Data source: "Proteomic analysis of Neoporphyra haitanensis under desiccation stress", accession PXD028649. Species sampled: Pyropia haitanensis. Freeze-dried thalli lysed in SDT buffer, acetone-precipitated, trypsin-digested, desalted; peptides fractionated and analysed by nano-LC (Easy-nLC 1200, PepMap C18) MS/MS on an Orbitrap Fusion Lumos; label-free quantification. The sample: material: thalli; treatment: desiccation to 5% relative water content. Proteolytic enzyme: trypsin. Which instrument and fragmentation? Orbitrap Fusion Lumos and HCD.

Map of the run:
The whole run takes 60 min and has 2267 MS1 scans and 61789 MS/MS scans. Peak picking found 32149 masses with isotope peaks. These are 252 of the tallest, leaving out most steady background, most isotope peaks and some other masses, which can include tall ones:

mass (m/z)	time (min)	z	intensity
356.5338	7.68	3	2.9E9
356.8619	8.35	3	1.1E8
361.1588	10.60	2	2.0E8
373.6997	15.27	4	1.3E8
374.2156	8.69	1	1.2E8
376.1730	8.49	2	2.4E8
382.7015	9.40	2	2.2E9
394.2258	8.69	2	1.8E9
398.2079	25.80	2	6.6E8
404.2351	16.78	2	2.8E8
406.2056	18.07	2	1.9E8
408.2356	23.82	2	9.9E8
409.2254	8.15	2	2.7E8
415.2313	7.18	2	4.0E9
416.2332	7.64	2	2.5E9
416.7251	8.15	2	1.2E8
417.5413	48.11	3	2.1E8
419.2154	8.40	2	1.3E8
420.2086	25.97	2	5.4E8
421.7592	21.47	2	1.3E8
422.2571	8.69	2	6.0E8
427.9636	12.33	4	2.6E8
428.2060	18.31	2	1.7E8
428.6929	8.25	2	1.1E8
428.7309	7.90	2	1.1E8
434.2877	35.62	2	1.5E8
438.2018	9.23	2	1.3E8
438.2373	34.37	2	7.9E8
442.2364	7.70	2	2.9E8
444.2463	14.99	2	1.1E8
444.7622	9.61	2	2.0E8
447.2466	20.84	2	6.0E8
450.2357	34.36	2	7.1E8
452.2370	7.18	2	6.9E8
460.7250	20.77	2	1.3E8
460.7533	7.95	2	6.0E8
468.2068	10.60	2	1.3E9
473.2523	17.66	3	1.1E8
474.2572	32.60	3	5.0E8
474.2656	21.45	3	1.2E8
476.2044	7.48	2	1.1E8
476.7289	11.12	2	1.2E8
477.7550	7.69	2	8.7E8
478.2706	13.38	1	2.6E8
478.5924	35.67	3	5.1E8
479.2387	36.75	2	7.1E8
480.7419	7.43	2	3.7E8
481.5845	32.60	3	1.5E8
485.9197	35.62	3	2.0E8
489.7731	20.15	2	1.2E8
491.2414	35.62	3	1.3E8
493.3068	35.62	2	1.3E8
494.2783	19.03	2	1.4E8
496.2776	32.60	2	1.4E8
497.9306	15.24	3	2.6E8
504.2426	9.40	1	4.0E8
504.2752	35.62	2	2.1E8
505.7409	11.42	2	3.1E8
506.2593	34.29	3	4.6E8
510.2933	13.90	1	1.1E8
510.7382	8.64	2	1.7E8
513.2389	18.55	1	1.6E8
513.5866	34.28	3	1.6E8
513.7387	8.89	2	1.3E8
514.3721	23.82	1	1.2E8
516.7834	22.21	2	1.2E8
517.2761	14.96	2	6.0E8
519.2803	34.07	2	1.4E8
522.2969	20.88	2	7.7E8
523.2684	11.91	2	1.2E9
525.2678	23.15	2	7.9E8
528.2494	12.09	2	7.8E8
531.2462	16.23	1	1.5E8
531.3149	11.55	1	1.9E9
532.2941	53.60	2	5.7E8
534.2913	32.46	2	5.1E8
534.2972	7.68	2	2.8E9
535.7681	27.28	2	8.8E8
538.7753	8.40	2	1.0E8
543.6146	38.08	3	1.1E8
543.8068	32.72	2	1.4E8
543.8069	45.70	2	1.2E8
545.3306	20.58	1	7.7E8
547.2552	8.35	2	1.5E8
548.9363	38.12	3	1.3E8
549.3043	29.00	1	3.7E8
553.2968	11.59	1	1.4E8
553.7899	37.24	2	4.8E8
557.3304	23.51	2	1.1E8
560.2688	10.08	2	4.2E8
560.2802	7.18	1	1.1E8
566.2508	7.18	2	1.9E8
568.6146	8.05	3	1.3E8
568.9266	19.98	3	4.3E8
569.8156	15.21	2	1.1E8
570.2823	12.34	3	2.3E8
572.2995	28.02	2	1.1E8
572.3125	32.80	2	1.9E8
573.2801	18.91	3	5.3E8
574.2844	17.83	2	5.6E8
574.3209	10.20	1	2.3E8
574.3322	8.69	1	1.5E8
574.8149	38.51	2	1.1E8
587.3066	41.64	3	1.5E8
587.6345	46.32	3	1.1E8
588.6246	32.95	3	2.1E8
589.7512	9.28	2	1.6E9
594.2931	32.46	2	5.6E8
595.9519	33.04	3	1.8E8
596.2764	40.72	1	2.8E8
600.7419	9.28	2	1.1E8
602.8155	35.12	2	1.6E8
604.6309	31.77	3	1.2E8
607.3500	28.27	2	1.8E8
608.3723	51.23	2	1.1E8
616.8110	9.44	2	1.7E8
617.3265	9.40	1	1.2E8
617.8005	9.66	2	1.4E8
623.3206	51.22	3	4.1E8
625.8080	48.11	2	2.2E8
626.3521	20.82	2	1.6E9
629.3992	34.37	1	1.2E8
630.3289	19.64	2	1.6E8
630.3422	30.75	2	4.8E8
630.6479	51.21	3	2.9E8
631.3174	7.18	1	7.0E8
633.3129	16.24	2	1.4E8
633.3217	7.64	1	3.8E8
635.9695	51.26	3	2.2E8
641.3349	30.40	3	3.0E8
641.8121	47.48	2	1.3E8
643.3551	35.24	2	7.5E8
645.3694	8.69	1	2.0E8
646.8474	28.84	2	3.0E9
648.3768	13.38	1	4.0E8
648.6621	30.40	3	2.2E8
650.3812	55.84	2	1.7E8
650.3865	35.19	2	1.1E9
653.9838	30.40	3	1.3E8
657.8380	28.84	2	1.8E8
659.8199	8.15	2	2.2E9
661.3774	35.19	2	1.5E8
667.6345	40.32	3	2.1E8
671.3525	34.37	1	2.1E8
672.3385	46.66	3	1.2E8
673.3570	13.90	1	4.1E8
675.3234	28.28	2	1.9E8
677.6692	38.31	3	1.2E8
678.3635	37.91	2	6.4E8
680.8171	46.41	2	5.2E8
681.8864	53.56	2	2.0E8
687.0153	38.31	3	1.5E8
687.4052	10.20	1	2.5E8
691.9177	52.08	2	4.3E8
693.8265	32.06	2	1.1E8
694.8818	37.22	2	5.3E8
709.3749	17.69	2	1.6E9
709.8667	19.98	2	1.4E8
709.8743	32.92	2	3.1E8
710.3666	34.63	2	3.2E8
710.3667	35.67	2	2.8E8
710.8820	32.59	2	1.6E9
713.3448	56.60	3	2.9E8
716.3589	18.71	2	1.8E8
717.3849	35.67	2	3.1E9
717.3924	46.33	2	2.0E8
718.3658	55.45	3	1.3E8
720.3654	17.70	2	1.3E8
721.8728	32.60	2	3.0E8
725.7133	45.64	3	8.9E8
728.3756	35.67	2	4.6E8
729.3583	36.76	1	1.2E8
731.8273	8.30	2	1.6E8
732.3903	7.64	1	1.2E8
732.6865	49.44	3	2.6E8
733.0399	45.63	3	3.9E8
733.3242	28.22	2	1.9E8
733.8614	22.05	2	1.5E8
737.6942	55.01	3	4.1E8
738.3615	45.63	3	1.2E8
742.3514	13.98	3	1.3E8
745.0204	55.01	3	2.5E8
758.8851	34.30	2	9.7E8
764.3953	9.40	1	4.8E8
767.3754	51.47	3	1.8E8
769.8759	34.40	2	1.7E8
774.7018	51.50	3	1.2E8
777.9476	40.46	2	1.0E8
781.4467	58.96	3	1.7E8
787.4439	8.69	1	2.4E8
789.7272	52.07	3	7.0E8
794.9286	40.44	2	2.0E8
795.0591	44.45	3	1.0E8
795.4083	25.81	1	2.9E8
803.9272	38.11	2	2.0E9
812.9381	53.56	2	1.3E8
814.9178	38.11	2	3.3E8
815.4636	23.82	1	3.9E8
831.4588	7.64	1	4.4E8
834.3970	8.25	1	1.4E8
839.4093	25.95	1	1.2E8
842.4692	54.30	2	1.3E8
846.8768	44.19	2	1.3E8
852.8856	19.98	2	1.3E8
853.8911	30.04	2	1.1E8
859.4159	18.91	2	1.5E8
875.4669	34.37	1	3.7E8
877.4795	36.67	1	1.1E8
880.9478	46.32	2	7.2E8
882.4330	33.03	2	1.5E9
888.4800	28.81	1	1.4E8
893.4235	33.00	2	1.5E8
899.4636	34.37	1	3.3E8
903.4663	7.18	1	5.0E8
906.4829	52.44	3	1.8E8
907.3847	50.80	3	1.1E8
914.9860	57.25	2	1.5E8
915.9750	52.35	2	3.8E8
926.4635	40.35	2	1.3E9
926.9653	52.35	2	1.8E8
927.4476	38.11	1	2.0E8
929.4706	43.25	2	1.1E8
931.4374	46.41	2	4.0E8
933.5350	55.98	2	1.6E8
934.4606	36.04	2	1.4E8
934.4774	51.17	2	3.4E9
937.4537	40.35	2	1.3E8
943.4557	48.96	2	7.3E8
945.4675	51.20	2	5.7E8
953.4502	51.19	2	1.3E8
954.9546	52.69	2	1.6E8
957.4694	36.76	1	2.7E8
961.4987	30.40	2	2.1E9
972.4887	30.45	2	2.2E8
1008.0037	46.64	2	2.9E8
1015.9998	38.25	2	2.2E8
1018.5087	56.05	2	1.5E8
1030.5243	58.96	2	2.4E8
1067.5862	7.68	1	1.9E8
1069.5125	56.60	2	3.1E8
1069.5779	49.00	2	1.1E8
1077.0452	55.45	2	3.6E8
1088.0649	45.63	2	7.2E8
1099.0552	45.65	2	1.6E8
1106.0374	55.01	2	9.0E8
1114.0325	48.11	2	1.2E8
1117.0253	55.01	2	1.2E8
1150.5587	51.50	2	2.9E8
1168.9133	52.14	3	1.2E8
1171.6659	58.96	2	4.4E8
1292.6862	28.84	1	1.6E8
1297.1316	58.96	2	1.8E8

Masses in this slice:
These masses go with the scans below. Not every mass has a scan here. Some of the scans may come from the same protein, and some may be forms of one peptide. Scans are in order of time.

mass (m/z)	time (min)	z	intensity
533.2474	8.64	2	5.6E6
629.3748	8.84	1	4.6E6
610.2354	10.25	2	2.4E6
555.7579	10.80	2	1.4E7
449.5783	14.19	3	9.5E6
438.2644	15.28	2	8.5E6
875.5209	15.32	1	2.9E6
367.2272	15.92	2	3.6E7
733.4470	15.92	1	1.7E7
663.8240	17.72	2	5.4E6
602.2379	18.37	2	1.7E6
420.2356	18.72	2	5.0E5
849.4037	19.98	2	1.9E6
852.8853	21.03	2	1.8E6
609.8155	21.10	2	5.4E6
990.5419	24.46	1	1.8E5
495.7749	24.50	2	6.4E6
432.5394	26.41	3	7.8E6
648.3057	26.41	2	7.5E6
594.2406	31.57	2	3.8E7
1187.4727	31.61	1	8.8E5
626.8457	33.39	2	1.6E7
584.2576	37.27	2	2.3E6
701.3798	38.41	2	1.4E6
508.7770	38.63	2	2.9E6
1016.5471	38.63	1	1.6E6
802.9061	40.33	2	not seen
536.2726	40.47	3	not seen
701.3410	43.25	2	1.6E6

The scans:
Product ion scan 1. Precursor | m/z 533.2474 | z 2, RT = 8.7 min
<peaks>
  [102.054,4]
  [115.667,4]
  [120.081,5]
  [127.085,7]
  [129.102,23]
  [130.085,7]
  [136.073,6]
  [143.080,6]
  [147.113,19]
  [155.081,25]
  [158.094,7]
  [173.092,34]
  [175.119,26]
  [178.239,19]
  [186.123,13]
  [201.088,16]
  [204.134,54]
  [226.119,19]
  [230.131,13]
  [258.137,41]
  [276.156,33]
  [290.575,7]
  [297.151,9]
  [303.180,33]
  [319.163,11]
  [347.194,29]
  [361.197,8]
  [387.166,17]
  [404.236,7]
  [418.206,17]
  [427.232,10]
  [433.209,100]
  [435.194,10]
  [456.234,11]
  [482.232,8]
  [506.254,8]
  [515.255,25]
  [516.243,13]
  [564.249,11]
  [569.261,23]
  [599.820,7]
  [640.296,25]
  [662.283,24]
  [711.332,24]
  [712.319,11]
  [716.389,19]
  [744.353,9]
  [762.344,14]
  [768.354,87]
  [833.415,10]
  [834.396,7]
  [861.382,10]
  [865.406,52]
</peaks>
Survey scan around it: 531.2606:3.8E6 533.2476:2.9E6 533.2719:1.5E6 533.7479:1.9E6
Peak identities: 147.113 -> y1 +K | 204.134 -> y2 +G | 319.163 -> y3 +D | 482.232 -> y4 +Y | 569.261 -> y5 +S | 640.296 -> y6 +A | 711.332 -> y7 +A | 768.354 -> y8 +G | 865.406 -> y9 +P | 433.209 -> y9²⁺ | 201.088 -> b2 +AE | 129.102 -> y1-H2O | 130.085 -> y1-NH3 | 186.123 -> y2-H2O | 173.092 -> a2 | 155.081 -> internal PG | 226.119 -> internal PGA | 102.054 -> immonium E
Leading candidate: AEPGAASYDGK (confidence 99%)

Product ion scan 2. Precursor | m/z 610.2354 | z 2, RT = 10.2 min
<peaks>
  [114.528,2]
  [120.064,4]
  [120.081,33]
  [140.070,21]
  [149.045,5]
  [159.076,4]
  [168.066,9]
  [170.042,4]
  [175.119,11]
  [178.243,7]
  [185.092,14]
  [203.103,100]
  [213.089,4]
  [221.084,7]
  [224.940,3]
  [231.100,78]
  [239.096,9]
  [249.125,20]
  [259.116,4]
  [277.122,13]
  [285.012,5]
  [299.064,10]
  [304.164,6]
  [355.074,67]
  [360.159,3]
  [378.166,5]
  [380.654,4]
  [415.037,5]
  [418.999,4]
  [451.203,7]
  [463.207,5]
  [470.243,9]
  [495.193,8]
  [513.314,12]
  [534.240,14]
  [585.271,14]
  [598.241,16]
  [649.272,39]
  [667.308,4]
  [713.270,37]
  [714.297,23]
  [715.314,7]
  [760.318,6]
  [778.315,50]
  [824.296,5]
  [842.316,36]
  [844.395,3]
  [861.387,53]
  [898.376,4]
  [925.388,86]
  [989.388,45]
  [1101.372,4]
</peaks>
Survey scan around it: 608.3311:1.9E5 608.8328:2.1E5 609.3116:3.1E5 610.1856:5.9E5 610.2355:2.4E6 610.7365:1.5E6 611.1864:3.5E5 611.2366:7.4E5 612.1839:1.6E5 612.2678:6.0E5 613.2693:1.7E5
Peak identities: 175.119 -> y1 +R | 304.164 -> y2 +E | 451.203 -> y3 +M[Oxidation] | 598.241 -> y4 +M[Oxidation] | 713.270 -> y5 +D | 842.316 -> y6 +E | 989.388 -> y7 +F | 495.193 -> y7²⁺ | 231.100 -> b2 +TE | 378.166 -> b3 +F | 534.240 -> y4-CH4SO | 649.272 -> y5-CH4SO | 778.315 -> y6-CH4SO | 824.296 -> y6-H2O | 925.388 -> y7-CH4SO | 1101.372 -> y8-NH3 | 213.089 -> b2-H2O | 360.159 -> b3-H2O | 203.103 -> a2 | 249.125 -> internal EF-CO | 277.122 -> internal EF | 120.081 -> immonium F
Leading candidate: TEFEDM[Oxidation]M[Oxidation]ER (confidence 99%)

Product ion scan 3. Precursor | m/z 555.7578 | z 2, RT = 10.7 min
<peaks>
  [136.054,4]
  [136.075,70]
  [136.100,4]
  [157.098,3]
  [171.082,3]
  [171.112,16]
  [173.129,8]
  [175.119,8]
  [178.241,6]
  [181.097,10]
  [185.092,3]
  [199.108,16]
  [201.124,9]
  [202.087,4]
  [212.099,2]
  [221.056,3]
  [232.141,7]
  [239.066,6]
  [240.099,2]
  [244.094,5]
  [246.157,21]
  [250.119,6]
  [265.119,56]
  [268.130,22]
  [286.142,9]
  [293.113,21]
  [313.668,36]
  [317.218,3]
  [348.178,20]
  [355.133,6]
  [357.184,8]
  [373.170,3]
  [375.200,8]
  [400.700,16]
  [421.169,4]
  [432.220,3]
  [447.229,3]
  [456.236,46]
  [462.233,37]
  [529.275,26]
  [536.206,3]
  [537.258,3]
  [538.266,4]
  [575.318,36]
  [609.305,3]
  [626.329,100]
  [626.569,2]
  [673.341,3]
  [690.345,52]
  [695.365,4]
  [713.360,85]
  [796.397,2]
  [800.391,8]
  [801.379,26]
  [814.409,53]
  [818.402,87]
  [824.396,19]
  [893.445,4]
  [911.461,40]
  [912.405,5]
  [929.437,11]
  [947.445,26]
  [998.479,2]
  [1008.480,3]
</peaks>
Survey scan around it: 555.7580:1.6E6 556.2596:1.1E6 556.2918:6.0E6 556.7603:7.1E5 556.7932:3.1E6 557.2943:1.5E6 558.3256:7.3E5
Peak identities: 175.119 -> y1 +R | 246.157 -> y2 +A | 375.200 -> y3 +E | 462.233 -> y4 +S | 575.318 -> y5 +L | 690.345 -> y6 +D | 818.402 -> y7 +Q | 947.445 -> y8 +E | 293.113 -> b2 +YE | 421.169 -> b3 +Q | 536.206 -> b4 +D | 357.184 -> y3-H2O | 800.391 -> y7-H2O | 801.379 -> y7-NH3 | 400.700 -> y7-H2O²⁺ | 929.437 -> y8-H2O | 265.119 -> a2 | 173.129 -> internal LS-CO | 201.124 -> internal LS | 244.094 -> internal QD | 136.075 -> immonium Y
Leading candidate: YEQDLSEAR (confidence 99%)

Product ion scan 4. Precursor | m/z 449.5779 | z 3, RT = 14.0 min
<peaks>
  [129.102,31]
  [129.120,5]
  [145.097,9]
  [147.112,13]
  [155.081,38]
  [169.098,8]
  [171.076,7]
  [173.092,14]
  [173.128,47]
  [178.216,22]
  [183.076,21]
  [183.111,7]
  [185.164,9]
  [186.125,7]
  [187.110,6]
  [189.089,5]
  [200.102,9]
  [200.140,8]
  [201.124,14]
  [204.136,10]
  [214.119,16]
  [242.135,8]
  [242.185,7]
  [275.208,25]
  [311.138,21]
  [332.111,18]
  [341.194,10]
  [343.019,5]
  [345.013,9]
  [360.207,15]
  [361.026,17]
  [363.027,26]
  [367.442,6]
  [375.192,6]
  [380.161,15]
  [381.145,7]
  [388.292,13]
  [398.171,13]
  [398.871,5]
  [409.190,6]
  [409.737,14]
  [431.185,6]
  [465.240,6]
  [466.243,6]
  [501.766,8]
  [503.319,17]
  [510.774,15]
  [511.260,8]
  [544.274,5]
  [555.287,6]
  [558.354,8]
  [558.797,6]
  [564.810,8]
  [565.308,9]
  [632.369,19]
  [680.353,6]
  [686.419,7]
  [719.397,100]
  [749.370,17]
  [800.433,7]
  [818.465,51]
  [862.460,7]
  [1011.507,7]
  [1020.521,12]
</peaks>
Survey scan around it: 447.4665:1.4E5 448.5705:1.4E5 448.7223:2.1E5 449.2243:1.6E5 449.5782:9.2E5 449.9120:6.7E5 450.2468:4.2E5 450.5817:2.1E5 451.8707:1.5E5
Peak identities: 147.112 -> y1 +K | 275.208 -> y2 +K | 388.292 -> y3 +I | 503.319 -> y4 +D | 632.369 -> y5 +E | 719.397 -> y6 +S | 360.207 -> y6²⁺ | 818.465 -> y7 +V | 409.737 -> y7²⁺ | 129.102 -> y1-H2O | 564.810 -> y10-H2O²⁺ | 565.308 -> y10-NH3²⁺ | 183.076 -> b2-H2O | 311.138 -> b3-H2O | 398.171 -> b4-H2O | 511.260 -> b5-H2O | 173.092 -> a2 | 169.098 -> internal VS-H2O | 173.128 -> internal SI-CO | 187.110 -> internal VS | 200.102 -> internal AQ | 201.124 -> internal SI | 332.111 -> internal SED
Leading candidate: EAQSIVSEDIKK (confidence 99%)

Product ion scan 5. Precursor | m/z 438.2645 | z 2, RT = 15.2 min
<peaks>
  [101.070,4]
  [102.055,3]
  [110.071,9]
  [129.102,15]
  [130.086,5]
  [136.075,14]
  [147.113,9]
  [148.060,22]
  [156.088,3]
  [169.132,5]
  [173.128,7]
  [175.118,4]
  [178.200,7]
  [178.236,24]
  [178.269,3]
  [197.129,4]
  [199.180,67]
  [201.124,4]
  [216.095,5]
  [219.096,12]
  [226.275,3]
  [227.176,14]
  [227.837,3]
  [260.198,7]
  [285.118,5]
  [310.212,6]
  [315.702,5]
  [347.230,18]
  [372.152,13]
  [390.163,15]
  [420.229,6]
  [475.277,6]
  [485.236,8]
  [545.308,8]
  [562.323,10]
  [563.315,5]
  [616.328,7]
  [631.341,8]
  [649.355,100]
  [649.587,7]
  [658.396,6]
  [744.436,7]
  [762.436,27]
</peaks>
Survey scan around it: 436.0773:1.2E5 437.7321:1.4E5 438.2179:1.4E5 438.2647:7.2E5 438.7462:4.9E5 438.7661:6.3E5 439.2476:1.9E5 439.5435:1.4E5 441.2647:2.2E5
Peak identities: 147.113 -> y1 +K | 260.198 -> y2 +L | 347.230 -> y3 +S | 562.323 -> y5 +SQ | 649.355 -> y6 +S | 762.436 -> y7 +L | 227.176 -> b2 +LL | 616.328 -> b6 | 129.102 -> y1-H2O | 130.086 -> y1-NH3 | 631.341 -> y6-H2O | 744.436 -> y7-H2O | 199.180 -> a2 | 173.128 -> internal LS-CO | 201.124 -> internal LS | 390.163 -> internal SSQS | 101.070 -> immonium Q
Leading candidate: LLSSQSLK (confidence 95%)

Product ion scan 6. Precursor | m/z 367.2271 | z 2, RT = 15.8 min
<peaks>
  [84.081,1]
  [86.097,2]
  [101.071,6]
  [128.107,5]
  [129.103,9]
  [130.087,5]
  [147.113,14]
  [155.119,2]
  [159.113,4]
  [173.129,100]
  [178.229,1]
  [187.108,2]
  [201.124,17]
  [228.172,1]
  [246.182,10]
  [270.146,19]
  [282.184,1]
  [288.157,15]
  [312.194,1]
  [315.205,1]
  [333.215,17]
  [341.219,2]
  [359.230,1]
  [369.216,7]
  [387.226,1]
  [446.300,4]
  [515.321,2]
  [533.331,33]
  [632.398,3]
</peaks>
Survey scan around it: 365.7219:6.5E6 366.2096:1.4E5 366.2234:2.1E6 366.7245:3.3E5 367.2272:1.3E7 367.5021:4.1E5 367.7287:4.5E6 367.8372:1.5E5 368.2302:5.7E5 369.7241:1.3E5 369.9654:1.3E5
Peak identities: 147.113 -> y1 +K | 246.182 -> y2 +V | 333.215 -> y3 +S | 446.300 -> y4 +L | 533.331 -> y5 +S | 632.398 -> y6 +V | 201.124 -> b2 +TV | 288.157 -> b3 +S | 129.103 -> y1-H2O | 130.087 -> y1-NH3 | 228.172 -> y2-H2O | 315.205 -> y3-H2O | 515.321 -> y5-H2O | 270.146 -> b3-H2O | 173.129 -> a2 | 159.113 -> internal VS-CO | 187.108 -> internal VS | 387.226 -> internal VSLS | 84.081 -> immonium K-NH3 | 86.097 -> immonium L/I
Leading candidate: TVSLSVK (confidence 99%)

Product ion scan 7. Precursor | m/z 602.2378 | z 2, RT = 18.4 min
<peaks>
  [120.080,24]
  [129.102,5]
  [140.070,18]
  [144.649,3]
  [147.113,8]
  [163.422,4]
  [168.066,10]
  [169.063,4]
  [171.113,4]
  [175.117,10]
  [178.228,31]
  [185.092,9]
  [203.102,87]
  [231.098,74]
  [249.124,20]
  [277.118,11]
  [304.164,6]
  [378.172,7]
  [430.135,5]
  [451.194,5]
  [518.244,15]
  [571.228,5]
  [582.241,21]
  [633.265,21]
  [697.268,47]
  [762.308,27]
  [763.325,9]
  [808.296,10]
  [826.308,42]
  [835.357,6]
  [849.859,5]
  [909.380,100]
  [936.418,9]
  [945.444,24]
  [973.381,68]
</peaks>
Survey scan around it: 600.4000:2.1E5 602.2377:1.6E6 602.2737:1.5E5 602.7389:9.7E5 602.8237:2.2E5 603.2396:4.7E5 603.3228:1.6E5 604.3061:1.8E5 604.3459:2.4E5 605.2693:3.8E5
Relative to scan 2, the neutral mass is about 16.00 Da lighter. Shared peaks include that scan's b2, b3, y1, y2 and y3. Moved by the same mass: that scan's y4 to 582.241, y5 to 697.268, y6 to 826.308, y7 to 973.381.
Peak identities: 175.117 -> y1 +R | 304.164 -> y2 +E | 451.194 -> y3 +M[Oxidation] | 582.241 -> y4 +M | 697.268 -> y5 +D | 826.308 -> y6 +E | 973.381 -> y7 +F | 231.098 -> b2 +TE | 378.172 -> b3 +F | 518.244 -> y4-CH4SO | 633.265 -> y5-CH4SO | 762.308 -> y6-CH4SO | 808.296 -> y6-H2O | 909.380 -> y7-CH4SO | 203.102 -> a2 | 249.124 -> internal EF-CO | 277.118 -> internal EF | 120.080 -> immonium F
Leading candidate: TEFEDMM[Oxidation]ER (confidence 80%); alternatively TEFEDM[Oxidation]MER (confidence 15%)
Localization is not certain.

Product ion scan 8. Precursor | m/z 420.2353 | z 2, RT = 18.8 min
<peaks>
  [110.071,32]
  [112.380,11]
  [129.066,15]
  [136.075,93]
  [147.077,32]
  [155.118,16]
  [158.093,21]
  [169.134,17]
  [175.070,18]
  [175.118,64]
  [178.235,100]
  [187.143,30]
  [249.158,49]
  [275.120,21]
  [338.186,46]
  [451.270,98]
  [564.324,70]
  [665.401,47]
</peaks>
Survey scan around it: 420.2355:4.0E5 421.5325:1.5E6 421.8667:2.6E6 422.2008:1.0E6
Peak identities: 175.118 -> y1 +R | 338.186 -> y2 +Y | 451.270 -> y3 +L | 665.401 -> y5 +TL | 175.070 -> b2 +SS | 158.093 -> y1-NH3 | 147.077 -> a2 | 136.075 -> immonium Y
Leading candidate: SSTLLYR (confidence 95%)

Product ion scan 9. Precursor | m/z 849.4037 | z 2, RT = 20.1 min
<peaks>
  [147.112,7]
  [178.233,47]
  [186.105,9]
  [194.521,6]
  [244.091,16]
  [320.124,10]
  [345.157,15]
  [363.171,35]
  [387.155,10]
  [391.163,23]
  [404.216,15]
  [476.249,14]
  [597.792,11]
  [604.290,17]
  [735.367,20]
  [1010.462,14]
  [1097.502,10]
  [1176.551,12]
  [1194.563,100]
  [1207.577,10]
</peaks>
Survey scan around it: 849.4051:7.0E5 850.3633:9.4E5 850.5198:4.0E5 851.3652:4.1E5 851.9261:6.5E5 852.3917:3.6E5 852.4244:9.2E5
Peak identities: 147.112 -> y1 +K | 1010.462 -> y11 | 1097.502 -> y12 +S | 1194.563 -> y13 +P | 597.792 -> y13²⁺ | 244.091 -> b3 +ADG | 391.163 -> b4 +F | 1176.551 -> y13-H2O | 320.124 -> internal DGF
Leading candidate: ADGFIPSGSASTSQTGSK (confidence 90%)

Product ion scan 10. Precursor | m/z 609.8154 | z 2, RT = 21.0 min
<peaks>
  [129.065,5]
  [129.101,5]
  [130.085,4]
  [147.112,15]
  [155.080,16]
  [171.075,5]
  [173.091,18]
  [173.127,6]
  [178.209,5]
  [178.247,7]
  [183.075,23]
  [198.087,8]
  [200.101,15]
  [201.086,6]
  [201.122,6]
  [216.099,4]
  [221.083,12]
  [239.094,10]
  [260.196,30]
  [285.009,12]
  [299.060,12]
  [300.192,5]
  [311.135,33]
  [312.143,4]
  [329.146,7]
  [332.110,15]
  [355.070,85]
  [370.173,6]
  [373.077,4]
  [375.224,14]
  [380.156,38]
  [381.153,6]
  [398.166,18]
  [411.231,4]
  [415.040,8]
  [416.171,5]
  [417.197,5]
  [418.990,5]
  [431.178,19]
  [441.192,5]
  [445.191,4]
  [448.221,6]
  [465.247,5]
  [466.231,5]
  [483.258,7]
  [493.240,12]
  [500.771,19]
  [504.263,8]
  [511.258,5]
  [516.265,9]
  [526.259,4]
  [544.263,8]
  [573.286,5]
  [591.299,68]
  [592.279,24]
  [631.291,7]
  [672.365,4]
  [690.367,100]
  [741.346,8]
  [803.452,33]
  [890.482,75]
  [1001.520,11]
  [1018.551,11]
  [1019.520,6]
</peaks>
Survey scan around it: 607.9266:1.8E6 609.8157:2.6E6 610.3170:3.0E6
Against scan 4, this peptide measures about 128.10 Da lighter. Shared peaks include that scan's y1. Shifted by that mass: scan 4's y3 to 260.196 (y2 here), y4 to 375.224 (y3 here), y5 to 504.263 (y4 here), y6 to 591.299 (y5 here), y7 to 690.367 (y6 here).
Peak identities: 147.112 -> y1 +K | 260.196 -> y2 +I | 375.224 -> y3 +D | 504.263 -> y4 +E | 591.299 -> y5 +S | 690.367 -> y6 +V | 803.452 -> y7 +I | 890.482 -> y8 +S | 1018.551 -> y9 +Q | 201.086 -> b2 +EA | 329.146 -> b3 +Q | 416.171 -> b4 +S | 129.101 -> y1-H2O | 130.085 -> y1-NH3 | 573.286 -> y5-H2O | 672.365 -> y6-H2O | 1001.520 -> y9-NH3 | 500.771 -> y9-H2O²⁺ | 183.075 -> b2-H2O | 311.135 -> b3-H2O | 398.166 -> b4-H2O | 511.258 -> b5-H2O | 173.091 -> a2 | 173.127 -> internal SI-CO | 198.087 -> internal QS-H2O | 200.101 -> internal AQ | 201.122 -> internal SI | 216.099 -> internal QS | 300.192 -> internal SIV | 332.110 -> internal SED | 431.178 -> internal VSED | 445.191 -> internal SEDI
Leading candidate: EAQSIVSEDIK (confidence 99%)

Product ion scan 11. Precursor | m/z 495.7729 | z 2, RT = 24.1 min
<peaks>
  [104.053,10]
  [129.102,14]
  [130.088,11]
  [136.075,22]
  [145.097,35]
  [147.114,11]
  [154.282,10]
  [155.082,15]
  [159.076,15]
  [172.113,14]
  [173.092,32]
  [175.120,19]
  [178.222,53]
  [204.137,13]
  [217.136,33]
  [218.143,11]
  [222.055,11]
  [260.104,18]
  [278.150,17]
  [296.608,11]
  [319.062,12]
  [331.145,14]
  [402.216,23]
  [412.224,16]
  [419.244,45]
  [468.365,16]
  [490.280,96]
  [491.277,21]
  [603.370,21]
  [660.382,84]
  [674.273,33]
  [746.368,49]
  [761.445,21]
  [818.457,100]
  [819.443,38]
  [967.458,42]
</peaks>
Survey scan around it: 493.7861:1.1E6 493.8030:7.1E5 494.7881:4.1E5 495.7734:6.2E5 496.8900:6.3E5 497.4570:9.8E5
Peak identities: 175.120 -> y1 +R | 419.244 -> y3 +PF | 490.280 -> y4 +A | 603.370 -> y5 +I | 660.382 -> y6 +G | 761.445 -> y7 +T | 818.457 -> y8 +G | 173.092 -> b2 +AT | 402.216 -> y3-NH3 | 155.082 -> b2-H2O | 145.097 -> a2 | 159.076 -> internal TG
Leading candidate: ATGTGIAPFR (confidence 99%)

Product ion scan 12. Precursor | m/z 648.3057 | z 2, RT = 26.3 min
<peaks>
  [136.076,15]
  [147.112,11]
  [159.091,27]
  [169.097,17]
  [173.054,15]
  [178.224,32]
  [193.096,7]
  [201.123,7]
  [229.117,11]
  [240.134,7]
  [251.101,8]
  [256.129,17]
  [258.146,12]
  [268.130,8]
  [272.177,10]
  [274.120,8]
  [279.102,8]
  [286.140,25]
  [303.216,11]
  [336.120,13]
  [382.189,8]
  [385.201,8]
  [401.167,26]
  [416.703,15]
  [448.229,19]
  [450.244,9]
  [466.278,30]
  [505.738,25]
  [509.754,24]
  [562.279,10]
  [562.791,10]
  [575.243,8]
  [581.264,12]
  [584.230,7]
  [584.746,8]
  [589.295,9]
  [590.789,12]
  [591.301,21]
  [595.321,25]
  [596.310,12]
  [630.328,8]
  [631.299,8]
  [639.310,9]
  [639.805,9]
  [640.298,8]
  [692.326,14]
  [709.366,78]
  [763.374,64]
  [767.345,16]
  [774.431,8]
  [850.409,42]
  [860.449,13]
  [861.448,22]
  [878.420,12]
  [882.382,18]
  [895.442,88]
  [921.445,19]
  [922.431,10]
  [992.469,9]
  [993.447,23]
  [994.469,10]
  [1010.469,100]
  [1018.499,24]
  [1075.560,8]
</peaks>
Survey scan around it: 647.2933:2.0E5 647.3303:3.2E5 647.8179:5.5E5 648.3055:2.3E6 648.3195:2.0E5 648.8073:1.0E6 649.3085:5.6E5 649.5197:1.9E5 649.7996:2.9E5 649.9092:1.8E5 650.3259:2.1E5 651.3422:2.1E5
Peak identities: 147.112 -> y1 +K | 303.216 -> y2 +R | 466.278 -> y3 +Y | 595.321 -> y4 +E | 709.366 -> y5 +N | 895.442 -> y6 +W | 448.229 -> y6²⁺ | 1010.469 -> y7 +N[Deamidated] | 505.738 -> y7²⁺ | 562.279 -> y8²⁺ +L | 590.789 -> y9²⁺ +G | 173.054 -> b2 +DG | 286.140 -> b3 +L | 401.167 -> b4 +N[Deamidated] | 575.243 -> b9²⁺ | 692.326 -> y5-NH3 | 878.420 -> y6-NH3 | 992.469 -> y7-H2O | 993.447 -> y7-NH3 | 268.130 -> b3-H2O | 258.146 -> a3 | 201.123 -> internal LN[Deamidated]-CO | 229.117 -> internal LN[Deamidated] | 136.076 -> immonium Y | 159.091 -> immonium W
Leading candidate: DGLN[Deamidated]WNEYRK (confidence 99%)

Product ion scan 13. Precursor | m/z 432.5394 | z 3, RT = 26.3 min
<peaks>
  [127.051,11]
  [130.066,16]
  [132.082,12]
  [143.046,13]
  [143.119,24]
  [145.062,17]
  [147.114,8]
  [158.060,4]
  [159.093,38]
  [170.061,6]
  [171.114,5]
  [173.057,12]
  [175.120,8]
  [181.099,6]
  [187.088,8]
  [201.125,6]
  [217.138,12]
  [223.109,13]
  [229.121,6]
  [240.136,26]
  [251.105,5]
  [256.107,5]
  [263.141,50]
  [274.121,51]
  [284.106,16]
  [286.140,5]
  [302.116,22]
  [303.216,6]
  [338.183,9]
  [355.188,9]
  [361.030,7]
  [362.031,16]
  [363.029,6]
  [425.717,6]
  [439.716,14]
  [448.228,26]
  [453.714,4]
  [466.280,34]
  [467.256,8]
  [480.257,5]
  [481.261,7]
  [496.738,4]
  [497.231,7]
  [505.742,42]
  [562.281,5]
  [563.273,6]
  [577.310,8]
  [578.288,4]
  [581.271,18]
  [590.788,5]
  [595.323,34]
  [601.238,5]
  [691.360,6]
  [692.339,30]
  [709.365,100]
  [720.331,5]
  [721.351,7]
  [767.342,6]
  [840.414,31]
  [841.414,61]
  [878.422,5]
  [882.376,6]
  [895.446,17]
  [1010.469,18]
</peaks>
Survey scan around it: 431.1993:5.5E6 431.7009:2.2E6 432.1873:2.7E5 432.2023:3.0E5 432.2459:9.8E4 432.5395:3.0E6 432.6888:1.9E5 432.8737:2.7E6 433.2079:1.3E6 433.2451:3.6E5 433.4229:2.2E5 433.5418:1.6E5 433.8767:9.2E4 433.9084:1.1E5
The same neutral mass as scan 12, at another charge and at about the same time. The peaks in common include that scan's y4, y5, y6, y6²⁺, y7, y7²⁺, y8²⁺ and y9²⁺.
Peak identities: 147.114 -> y1 +K | 303.216 -> y2 +R | 466.280 -> y3 +Y | 595.323 -> y4 +E | 709.365 -> y5 +N | 355.188 -> y5²⁺ | 895.446 -> y6 +W | 448.228 -> y6²⁺ | 1010.469 -> y7 +N[Deamidated] | 505.742 -> y7²⁺ | 562.281 -> y8²⁺ +L | 590.788 -> y9²⁺ +G | 173.057 -> b2 +DG | 286.140 -> b3 +L | 577.310 -> y4-H2O | 578.288 -> y4-NH3 | 691.360 -> y5-H2O | 692.339 -> y5-NH3 | 878.422 -> y6-NH3 | 439.716 -> y6-NH3²⁺ | 496.738 -> y7-H2O²⁺ | 497.231 -> y7-NH3²⁺ | 145.062 -> a2 | 143.119 -> internal GL-CO | 171.114 -> internal GL | 201.125 -> internal LN[Deamidated]-CO | 229.121 -> internal LN[Deamidated] | 274.121 -> internal N[Deamidated]W-CO | 302.116 -> internal N[Deamidated]W | 159.093 -> immonium W
Leading candidate: DGLN[Deamidated]WNEYRK (confidence 99%)

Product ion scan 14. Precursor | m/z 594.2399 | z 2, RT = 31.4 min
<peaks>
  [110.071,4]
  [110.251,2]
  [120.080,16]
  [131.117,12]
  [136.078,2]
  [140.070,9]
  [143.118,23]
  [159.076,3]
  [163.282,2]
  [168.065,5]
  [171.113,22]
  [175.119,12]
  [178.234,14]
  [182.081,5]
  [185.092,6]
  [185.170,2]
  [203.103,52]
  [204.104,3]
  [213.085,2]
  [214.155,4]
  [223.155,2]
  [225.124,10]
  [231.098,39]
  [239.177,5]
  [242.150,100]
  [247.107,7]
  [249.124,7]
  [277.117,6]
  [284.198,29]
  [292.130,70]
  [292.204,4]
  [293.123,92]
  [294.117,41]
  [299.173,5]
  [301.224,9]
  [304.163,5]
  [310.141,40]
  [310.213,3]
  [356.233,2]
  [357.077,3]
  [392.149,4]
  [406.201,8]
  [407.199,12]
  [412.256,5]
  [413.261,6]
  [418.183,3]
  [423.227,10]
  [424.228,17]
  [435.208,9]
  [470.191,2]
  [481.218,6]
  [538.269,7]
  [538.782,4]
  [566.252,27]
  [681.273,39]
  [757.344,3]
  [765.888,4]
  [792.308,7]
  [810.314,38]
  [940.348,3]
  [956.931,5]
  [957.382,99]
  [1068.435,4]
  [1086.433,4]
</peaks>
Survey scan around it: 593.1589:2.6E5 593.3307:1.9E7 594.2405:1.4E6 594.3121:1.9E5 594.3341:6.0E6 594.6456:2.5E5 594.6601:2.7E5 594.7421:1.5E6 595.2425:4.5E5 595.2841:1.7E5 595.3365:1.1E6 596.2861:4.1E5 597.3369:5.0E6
Compared with scan 2, this peptide measures about 31.99 Da lighter. Recurring here: scan 2's b2, y1 and y2. Moved by the same mass: scan 2's y4 to 566.252, y5 to 681.273, y6 to 810.314, y7 to 957.382.
Peak identities: 175.119 -> y1 +R | 304.163 -> y2 +E | 435.208 -> y3 +M | 566.252 -> y4 +M | 681.273 -> y5 +D | 810.314 -> y6 +E | 957.382 -> y7 +F | 1086.433 -> y8 +E | 231.098 -> b2 +TE | 418.183 -> y3-NH3 | 792.308 -> y6-H2O | 940.348 -> y7-NH3 | 470.191 -> y7-H2O²⁺ | 1068.435 -> y8-H2O | 213.085 -> b2-H2O | 203.103 -> a2 | 392.149 -> internal FED | 120.080 -> immonium F | 204.104 -> a2 M+1
Leading candidate: TEFEDMMER (confidence 99%)

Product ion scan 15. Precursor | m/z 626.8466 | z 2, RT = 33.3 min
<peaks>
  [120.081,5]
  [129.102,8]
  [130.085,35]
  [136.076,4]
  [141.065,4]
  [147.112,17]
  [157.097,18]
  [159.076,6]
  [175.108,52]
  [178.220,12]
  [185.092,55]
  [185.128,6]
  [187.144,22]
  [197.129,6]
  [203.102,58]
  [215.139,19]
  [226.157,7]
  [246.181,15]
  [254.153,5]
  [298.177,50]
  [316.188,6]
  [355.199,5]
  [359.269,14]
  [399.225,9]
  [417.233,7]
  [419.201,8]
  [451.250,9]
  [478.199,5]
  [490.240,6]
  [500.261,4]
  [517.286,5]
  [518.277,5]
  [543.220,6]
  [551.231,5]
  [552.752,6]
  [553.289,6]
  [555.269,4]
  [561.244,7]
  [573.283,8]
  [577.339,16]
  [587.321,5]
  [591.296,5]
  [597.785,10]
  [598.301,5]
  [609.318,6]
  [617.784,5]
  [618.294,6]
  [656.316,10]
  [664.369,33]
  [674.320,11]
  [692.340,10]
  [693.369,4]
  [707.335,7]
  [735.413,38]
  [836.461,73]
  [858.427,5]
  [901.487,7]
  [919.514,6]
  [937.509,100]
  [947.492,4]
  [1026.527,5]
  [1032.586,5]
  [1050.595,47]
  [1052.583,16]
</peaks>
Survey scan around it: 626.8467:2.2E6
Peak identities: 147.112 -> y1 +K | 246.181 -> y2 +V | 359.269 -> y3 +L | 577.339 -> y5 +SM | 664.369 -> y6 +S | 735.413 -> y7 +A | 836.461 -> y8 +T | 937.509 -> y9 +T | 1050.595 -> y10 +L | 203.102 -> b2 +TT | 316.188 -> b3 +L | 417.233 -> b4 +T | 518.277 -> b5 +T | 129.102 -> y1-H2O | 130.085 -> y1-NH3 | 1032.586 -> y10-H2O | 517.286 -> y10-NH3²⁺ | 185.092 -> b2-H2O | 298.177 -> b3-H2O | 399.225 -> b4-H2O | 175.108 -> a2 | 141.065 -> internal AS-H2O | 159.076 -> internal AS | 187.144 -> internal TL-CO | 197.129 -> internal TL-H2O | 215.139 -> internal TL
Leading candidate: TTLTTASSMLVK (confidence 99%)

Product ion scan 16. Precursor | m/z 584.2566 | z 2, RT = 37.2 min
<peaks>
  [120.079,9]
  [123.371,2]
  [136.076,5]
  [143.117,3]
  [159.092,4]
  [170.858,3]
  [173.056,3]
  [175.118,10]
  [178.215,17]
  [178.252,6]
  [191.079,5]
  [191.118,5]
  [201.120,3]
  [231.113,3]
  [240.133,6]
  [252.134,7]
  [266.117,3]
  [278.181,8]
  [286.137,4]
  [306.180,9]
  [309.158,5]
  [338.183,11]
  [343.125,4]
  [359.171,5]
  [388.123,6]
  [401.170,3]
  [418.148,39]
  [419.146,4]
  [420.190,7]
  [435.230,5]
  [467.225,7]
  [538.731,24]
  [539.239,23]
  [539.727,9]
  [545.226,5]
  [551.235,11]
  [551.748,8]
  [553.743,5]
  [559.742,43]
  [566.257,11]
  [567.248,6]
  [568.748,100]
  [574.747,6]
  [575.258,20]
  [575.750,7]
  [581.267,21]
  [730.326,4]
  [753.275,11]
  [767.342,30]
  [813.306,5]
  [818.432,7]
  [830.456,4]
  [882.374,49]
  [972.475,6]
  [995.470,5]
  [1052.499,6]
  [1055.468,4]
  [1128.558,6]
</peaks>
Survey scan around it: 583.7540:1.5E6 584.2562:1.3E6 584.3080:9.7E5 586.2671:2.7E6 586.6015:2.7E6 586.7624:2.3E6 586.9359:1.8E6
Compared with scan 13, this peptide measures about 128.10 Da lighter. Shared peaks include that scan's b2 and b3. Shifted by that mass: that scan's y2 to 175.118 (y1 here), y3 to 338.183 (y2 here), y4 to 467.225 (y3 here), y5 to 581.267 (y4 here), y6 to 767.342 (y5 here).
Peak identities: 175.118 -> y1 +R | 338.183 -> y2 +Y | 467.225 -> y3 +E | 581.267 -> y4 +N | 767.342 -> y5 +W | 882.374 -> y6 +N[Deamidated] | 995.470 -> y7 +L | 1052.499 -> y8 +G | 173.056 -> b2 +DG | 286.137 -> b3 +L | 401.170 -> b4 +N[Deamidated] | 813.306 -> b7-NH3 | 575.258 -> prec-H2O²⁺ | 575.750 -> prec-NH3²⁺ | 136.076 -> immonium Y | 159.092 -> immonium W
Leading candidate: DGLN[Deamidated]WNEYR (confidence 99%)

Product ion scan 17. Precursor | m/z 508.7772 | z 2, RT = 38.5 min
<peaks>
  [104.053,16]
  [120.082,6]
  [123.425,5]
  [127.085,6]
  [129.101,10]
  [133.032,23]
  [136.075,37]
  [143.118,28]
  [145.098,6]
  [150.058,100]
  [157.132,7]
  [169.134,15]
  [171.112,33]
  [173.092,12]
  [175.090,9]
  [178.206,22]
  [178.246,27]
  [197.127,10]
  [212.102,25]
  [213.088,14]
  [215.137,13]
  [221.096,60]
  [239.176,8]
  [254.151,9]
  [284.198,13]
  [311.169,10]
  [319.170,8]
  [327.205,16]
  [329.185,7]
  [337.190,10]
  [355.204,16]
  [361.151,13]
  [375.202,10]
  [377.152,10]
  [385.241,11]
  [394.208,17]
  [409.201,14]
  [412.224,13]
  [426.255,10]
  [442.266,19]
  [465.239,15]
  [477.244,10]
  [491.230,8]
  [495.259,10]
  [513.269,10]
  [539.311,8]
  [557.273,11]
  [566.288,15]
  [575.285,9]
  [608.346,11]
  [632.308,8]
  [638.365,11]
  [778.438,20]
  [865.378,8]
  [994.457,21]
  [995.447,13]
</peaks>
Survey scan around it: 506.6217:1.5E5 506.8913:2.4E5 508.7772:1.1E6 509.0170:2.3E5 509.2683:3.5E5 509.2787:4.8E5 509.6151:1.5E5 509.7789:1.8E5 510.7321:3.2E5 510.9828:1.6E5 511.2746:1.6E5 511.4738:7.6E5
Peak identities: 150.058 -> y1 +M | 221.096 -> y2 +A | 575.285 -> y6 | 632.308 -> y7 +G | 171.112 -> b2 +VA | 284.198 -> b3 +I | 385.241 -> b4 +T | 442.266 -> b5 +G | 539.311 -> b6 +P | 361.151 -> y4-H2O | 557.273 -> y6-H2O | 778.438 -> b9-H2O | 143.118 -> a2 | 254.151 -> internal GPV | 311.169 -> internal GPVG | 104.053 -> immonium M
Leading candidate: VAITGPVGTAM (confidence 99%)

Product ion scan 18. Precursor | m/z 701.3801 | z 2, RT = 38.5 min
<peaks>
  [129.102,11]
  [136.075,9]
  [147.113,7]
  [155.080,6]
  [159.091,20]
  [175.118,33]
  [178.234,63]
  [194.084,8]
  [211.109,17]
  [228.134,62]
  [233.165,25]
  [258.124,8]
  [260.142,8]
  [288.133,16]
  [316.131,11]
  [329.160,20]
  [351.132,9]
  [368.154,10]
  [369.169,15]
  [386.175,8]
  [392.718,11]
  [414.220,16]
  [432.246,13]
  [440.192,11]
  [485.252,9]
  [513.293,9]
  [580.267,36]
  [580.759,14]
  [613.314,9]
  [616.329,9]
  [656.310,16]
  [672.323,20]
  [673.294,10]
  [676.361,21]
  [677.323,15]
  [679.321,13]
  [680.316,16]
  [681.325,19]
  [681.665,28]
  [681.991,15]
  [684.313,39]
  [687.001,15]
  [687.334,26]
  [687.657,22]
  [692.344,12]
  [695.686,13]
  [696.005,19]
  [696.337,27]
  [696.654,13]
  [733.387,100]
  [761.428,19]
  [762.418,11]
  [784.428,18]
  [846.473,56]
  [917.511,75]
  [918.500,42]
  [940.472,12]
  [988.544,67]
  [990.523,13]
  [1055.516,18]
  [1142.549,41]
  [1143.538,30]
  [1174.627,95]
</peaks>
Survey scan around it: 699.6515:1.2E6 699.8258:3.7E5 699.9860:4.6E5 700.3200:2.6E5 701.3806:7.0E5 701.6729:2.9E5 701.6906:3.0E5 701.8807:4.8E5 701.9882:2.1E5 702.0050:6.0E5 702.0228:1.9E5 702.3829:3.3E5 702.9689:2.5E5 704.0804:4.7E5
Peak identities: 175.118 -> y1 +R | 676.361 -> y6 | 733.387 -> y7 +G | 846.473 -> y8 +I | 917.511 -> y9 +A | 988.544 -> y10 +A | 1174.627 -> y11 +W | 228.134 -> b2 +VQ | 414.220 -> b3 +W | 485.252 -> b4 +A | 211.109 -> b2-NH3 | 329.160 -> internal WAA | 159.091 -> immonium W
Leading candidate: VQWAAIGATVSE[Methyl]R (confidence 80%)

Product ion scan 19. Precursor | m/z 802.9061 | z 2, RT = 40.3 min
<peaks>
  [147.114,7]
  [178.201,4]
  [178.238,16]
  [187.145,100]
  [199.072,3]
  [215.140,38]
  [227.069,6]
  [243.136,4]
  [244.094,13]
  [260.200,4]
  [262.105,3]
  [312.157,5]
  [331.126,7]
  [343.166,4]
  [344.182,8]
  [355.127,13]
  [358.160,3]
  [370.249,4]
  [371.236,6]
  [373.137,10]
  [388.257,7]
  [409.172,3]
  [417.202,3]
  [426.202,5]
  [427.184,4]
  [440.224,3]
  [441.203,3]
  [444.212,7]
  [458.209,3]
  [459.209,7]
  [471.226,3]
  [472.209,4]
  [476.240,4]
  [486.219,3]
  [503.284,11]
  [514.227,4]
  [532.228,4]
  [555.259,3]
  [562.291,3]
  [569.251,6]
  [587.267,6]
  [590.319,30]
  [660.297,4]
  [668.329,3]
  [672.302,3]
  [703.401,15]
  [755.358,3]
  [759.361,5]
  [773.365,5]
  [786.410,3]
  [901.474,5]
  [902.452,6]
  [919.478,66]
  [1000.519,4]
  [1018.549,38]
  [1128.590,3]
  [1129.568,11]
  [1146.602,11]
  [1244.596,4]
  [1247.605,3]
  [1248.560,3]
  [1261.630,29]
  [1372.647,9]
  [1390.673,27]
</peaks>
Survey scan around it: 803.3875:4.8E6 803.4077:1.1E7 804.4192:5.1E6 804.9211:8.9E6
Peak identities: 147.114 -> y1 +K | 260.200 -> y2 +I | 388.257 -> y3 +Q | 503.284 -> y4 +D | 590.319 -> y5 +S | 703.401 -> y6 +L | 919.478 -> y8 +DT | 1018.549 -> y9 +V | 1146.602 -> y10 +Q | 1261.630 -> y11 +D | 1390.673 -> y12 +E | 215.140 -> b2 +TL | 344.182 -> b3 +E | 459.209 -> b4 +D | 587.267 -> b5 +Q | 370.249 -> y3-H2O | 901.474 -> y8-H2O | 902.452 -> y8-NH3 | 1128.590 -> y10-H2O | 1129.568 -> y10-NH3 | 1244.596 -> y11-NH3 | 441.203 -> b4-H2O | 569.251 -> b5-H2O | 668.329 -> b6-H2O | 187.145 -> a2 | 243.136 -> internal LE | 244.094 -> internal DQ | 331.126 -> internal SDQ | 355.127 -> internal EDQ-H2O | 358.160 -> internal LED | 373.137 -> internal EDQ | 417.202 -> internal DTLS | 444.212 -> internal QVDT | 472.209 -> internal EDQV | 486.219 -> internal LEDQ
Leading candidate: TLEDQVDTLSDQIK (confidence 99%)

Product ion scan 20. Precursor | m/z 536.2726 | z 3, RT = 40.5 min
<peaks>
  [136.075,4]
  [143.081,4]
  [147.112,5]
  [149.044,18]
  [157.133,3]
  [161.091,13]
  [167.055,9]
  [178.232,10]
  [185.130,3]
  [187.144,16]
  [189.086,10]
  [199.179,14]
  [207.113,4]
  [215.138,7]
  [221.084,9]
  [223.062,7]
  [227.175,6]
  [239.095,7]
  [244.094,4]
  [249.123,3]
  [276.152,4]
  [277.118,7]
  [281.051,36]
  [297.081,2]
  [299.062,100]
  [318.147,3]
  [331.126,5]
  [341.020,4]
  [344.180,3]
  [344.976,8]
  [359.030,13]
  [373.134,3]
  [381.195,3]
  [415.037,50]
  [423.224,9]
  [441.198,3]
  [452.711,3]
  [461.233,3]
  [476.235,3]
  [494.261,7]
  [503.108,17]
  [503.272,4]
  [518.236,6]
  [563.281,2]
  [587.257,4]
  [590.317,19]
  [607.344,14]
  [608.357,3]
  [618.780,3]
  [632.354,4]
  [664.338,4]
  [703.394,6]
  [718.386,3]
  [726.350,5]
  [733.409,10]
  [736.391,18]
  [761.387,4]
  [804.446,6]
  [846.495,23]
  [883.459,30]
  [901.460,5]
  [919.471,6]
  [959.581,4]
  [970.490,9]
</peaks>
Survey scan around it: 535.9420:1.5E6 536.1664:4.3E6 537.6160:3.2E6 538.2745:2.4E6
Peak identities: 147.112 -> y1 +K | 590.317 -> y5 | 703.394 -> y6 +L | 804.446 -> y7 +T | 919.471 -> y8 +D | 215.138 -> b2 +TL | 344.180 -> b3 +E | 587.257 -> b5 +DQ | 901.460 -> y8-H2O | 441.198 -> b4-H2O | 187.144 -> a2
Leading candidate: TLEDQVDTLSDQIK with an M+2 precursor (confidence 90%)

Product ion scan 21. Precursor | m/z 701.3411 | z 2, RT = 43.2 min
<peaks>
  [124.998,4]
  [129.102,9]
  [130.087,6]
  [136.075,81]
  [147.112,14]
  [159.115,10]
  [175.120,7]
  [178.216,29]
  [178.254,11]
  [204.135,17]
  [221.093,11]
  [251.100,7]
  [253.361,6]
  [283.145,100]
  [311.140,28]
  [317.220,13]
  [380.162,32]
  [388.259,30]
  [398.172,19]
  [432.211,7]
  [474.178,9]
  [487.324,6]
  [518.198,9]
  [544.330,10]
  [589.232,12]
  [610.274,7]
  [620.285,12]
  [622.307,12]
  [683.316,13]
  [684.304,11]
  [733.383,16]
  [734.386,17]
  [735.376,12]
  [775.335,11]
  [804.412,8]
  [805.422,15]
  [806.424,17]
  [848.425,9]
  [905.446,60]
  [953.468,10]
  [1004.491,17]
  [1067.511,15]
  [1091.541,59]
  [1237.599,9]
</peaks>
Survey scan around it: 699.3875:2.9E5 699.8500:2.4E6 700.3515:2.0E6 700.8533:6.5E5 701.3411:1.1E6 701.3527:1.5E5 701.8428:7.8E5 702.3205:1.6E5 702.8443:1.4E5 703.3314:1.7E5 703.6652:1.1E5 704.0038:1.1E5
Peak identities: 147.112 -> y1 +K | 204.135 -> y2 +G | 317.220 -> y3 +L | 388.259 -> y4 +A | 487.324 -> y5 +V | 733.383 -> y7 +DM | 848.425 -> y8 +D | 905.446 -> y9 +G | 1004.491 -> y10 +V | 1091.541 -> y11 +S | 311.140 -> b2 +FY | 398.172 -> b3 +S | 129.102 -> y1-H2O | 130.087 -> y1-NH3 | 1237.599 -> y12-NH3 | 380.162 -> b3-H2O | 283.145 -> a2 | 136.075 -> immonium Y
Leading candidate: FYSVGDDMVALGK (confidence 99%)

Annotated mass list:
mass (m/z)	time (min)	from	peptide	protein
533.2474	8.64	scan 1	AEPGAASYDGK	Uncharacterized protein (A0ACC3C015)
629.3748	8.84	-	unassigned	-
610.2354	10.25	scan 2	TEFEDM[Oxidation]M[Oxidation]ER	Uncharacterized protein (A0ACC3CD10)
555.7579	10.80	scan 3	YEQDLSEAR	atpG
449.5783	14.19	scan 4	EAQSIVSEDIKK	atpG
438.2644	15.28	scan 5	LLSSQSLK	atpG
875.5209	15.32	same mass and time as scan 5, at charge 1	LLSSQSLK	atpG
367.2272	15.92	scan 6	TVSLSVK	Uncharacterized protein (A0ACC3CD10)
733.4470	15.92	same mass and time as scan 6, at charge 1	TVSLSVK	Uncharacterized protein (A0ACC3CD10)
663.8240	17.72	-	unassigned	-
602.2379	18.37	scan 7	TEFEDMM[Oxidation]ER (site uncertain)	Uncharacterized protein (A0ACC3CD10)
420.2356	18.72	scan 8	SSTLLYR	Uncharacterized protein (A0ACC3CD10)
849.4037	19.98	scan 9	ADGFIPSGSASTSQTGSK	Uncharacterized protein (A0ACC3BKD1)
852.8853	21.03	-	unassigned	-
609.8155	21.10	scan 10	EAQSIVSEDIK	atpG
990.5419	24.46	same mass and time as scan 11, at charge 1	ATGTGIAPFR	Uncharacterized protein (A0ACC3CD10)
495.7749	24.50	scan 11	ATGTGIAPFR	Uncharacterized protein (A0ACC3CD10)
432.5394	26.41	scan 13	DGLN[Deamidated]WNEYRK	Uncharacterized protein (A0ACC3CD10)
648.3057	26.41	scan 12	DGLN[Deamidated]WNEYRK	Uncharacterized protein (A0ACC3CD10)
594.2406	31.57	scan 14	TEFEDMMER	Uncharacterized protein (A0ACC3CD10)
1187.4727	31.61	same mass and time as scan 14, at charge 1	TEFEDMMER	Uncharacterized protein (A0ACC3CD10)
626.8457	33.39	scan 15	TTLTTASSMLVK	atpG
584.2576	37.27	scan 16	DGLN[Deamidated]WNEYR	Uncharacterized protein (A0ACC3CD10)
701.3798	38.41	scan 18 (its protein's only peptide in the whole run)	VQWAAIGATVSE[Methyl]R (uncertain)	Uncharacterized protein (A0ACC3BXT7), if the peptide is right (rests on one peptide)
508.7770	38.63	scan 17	VAITGPVGTAM	Uncharacterized protein (A0ACC3CD10)
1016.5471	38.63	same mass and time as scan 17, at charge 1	VAITGPVGTAM	Uncharacterized protein (A0ACC3CD10)
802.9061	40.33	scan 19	TLEDQVDTLSDQIK	atpG
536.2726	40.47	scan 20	TLEDQVDTLSDQIK with an M+2 precursor	atpG
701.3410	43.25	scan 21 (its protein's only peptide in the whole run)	FYSVGDDMVALGK	Uncharacterized protein (A0ACC3BXT7) (rests on one peptide)

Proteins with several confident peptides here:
- Scans 2, 6, 7, 8, 11, 12, 13, 14, 16 and 17: 7 peptides of Uncharacterized protein (I4F81_010213, A0ACC3CD10, Pyropia yezoensis). These scans cover residues 147-153, 182-192, 206-215, 244-259 and 330-339 of its 352 residues.
- Scans 3, 4, 5, 10, 15, 19 and 20: 6 peptides of ATP synthase subunit b', chloroplastic (atpG, M9PQX2, Pyropia haitanensis). These scans cover residues 58-69, 77-85, 98-109, 135-148 and 151-158 of its 159 residues.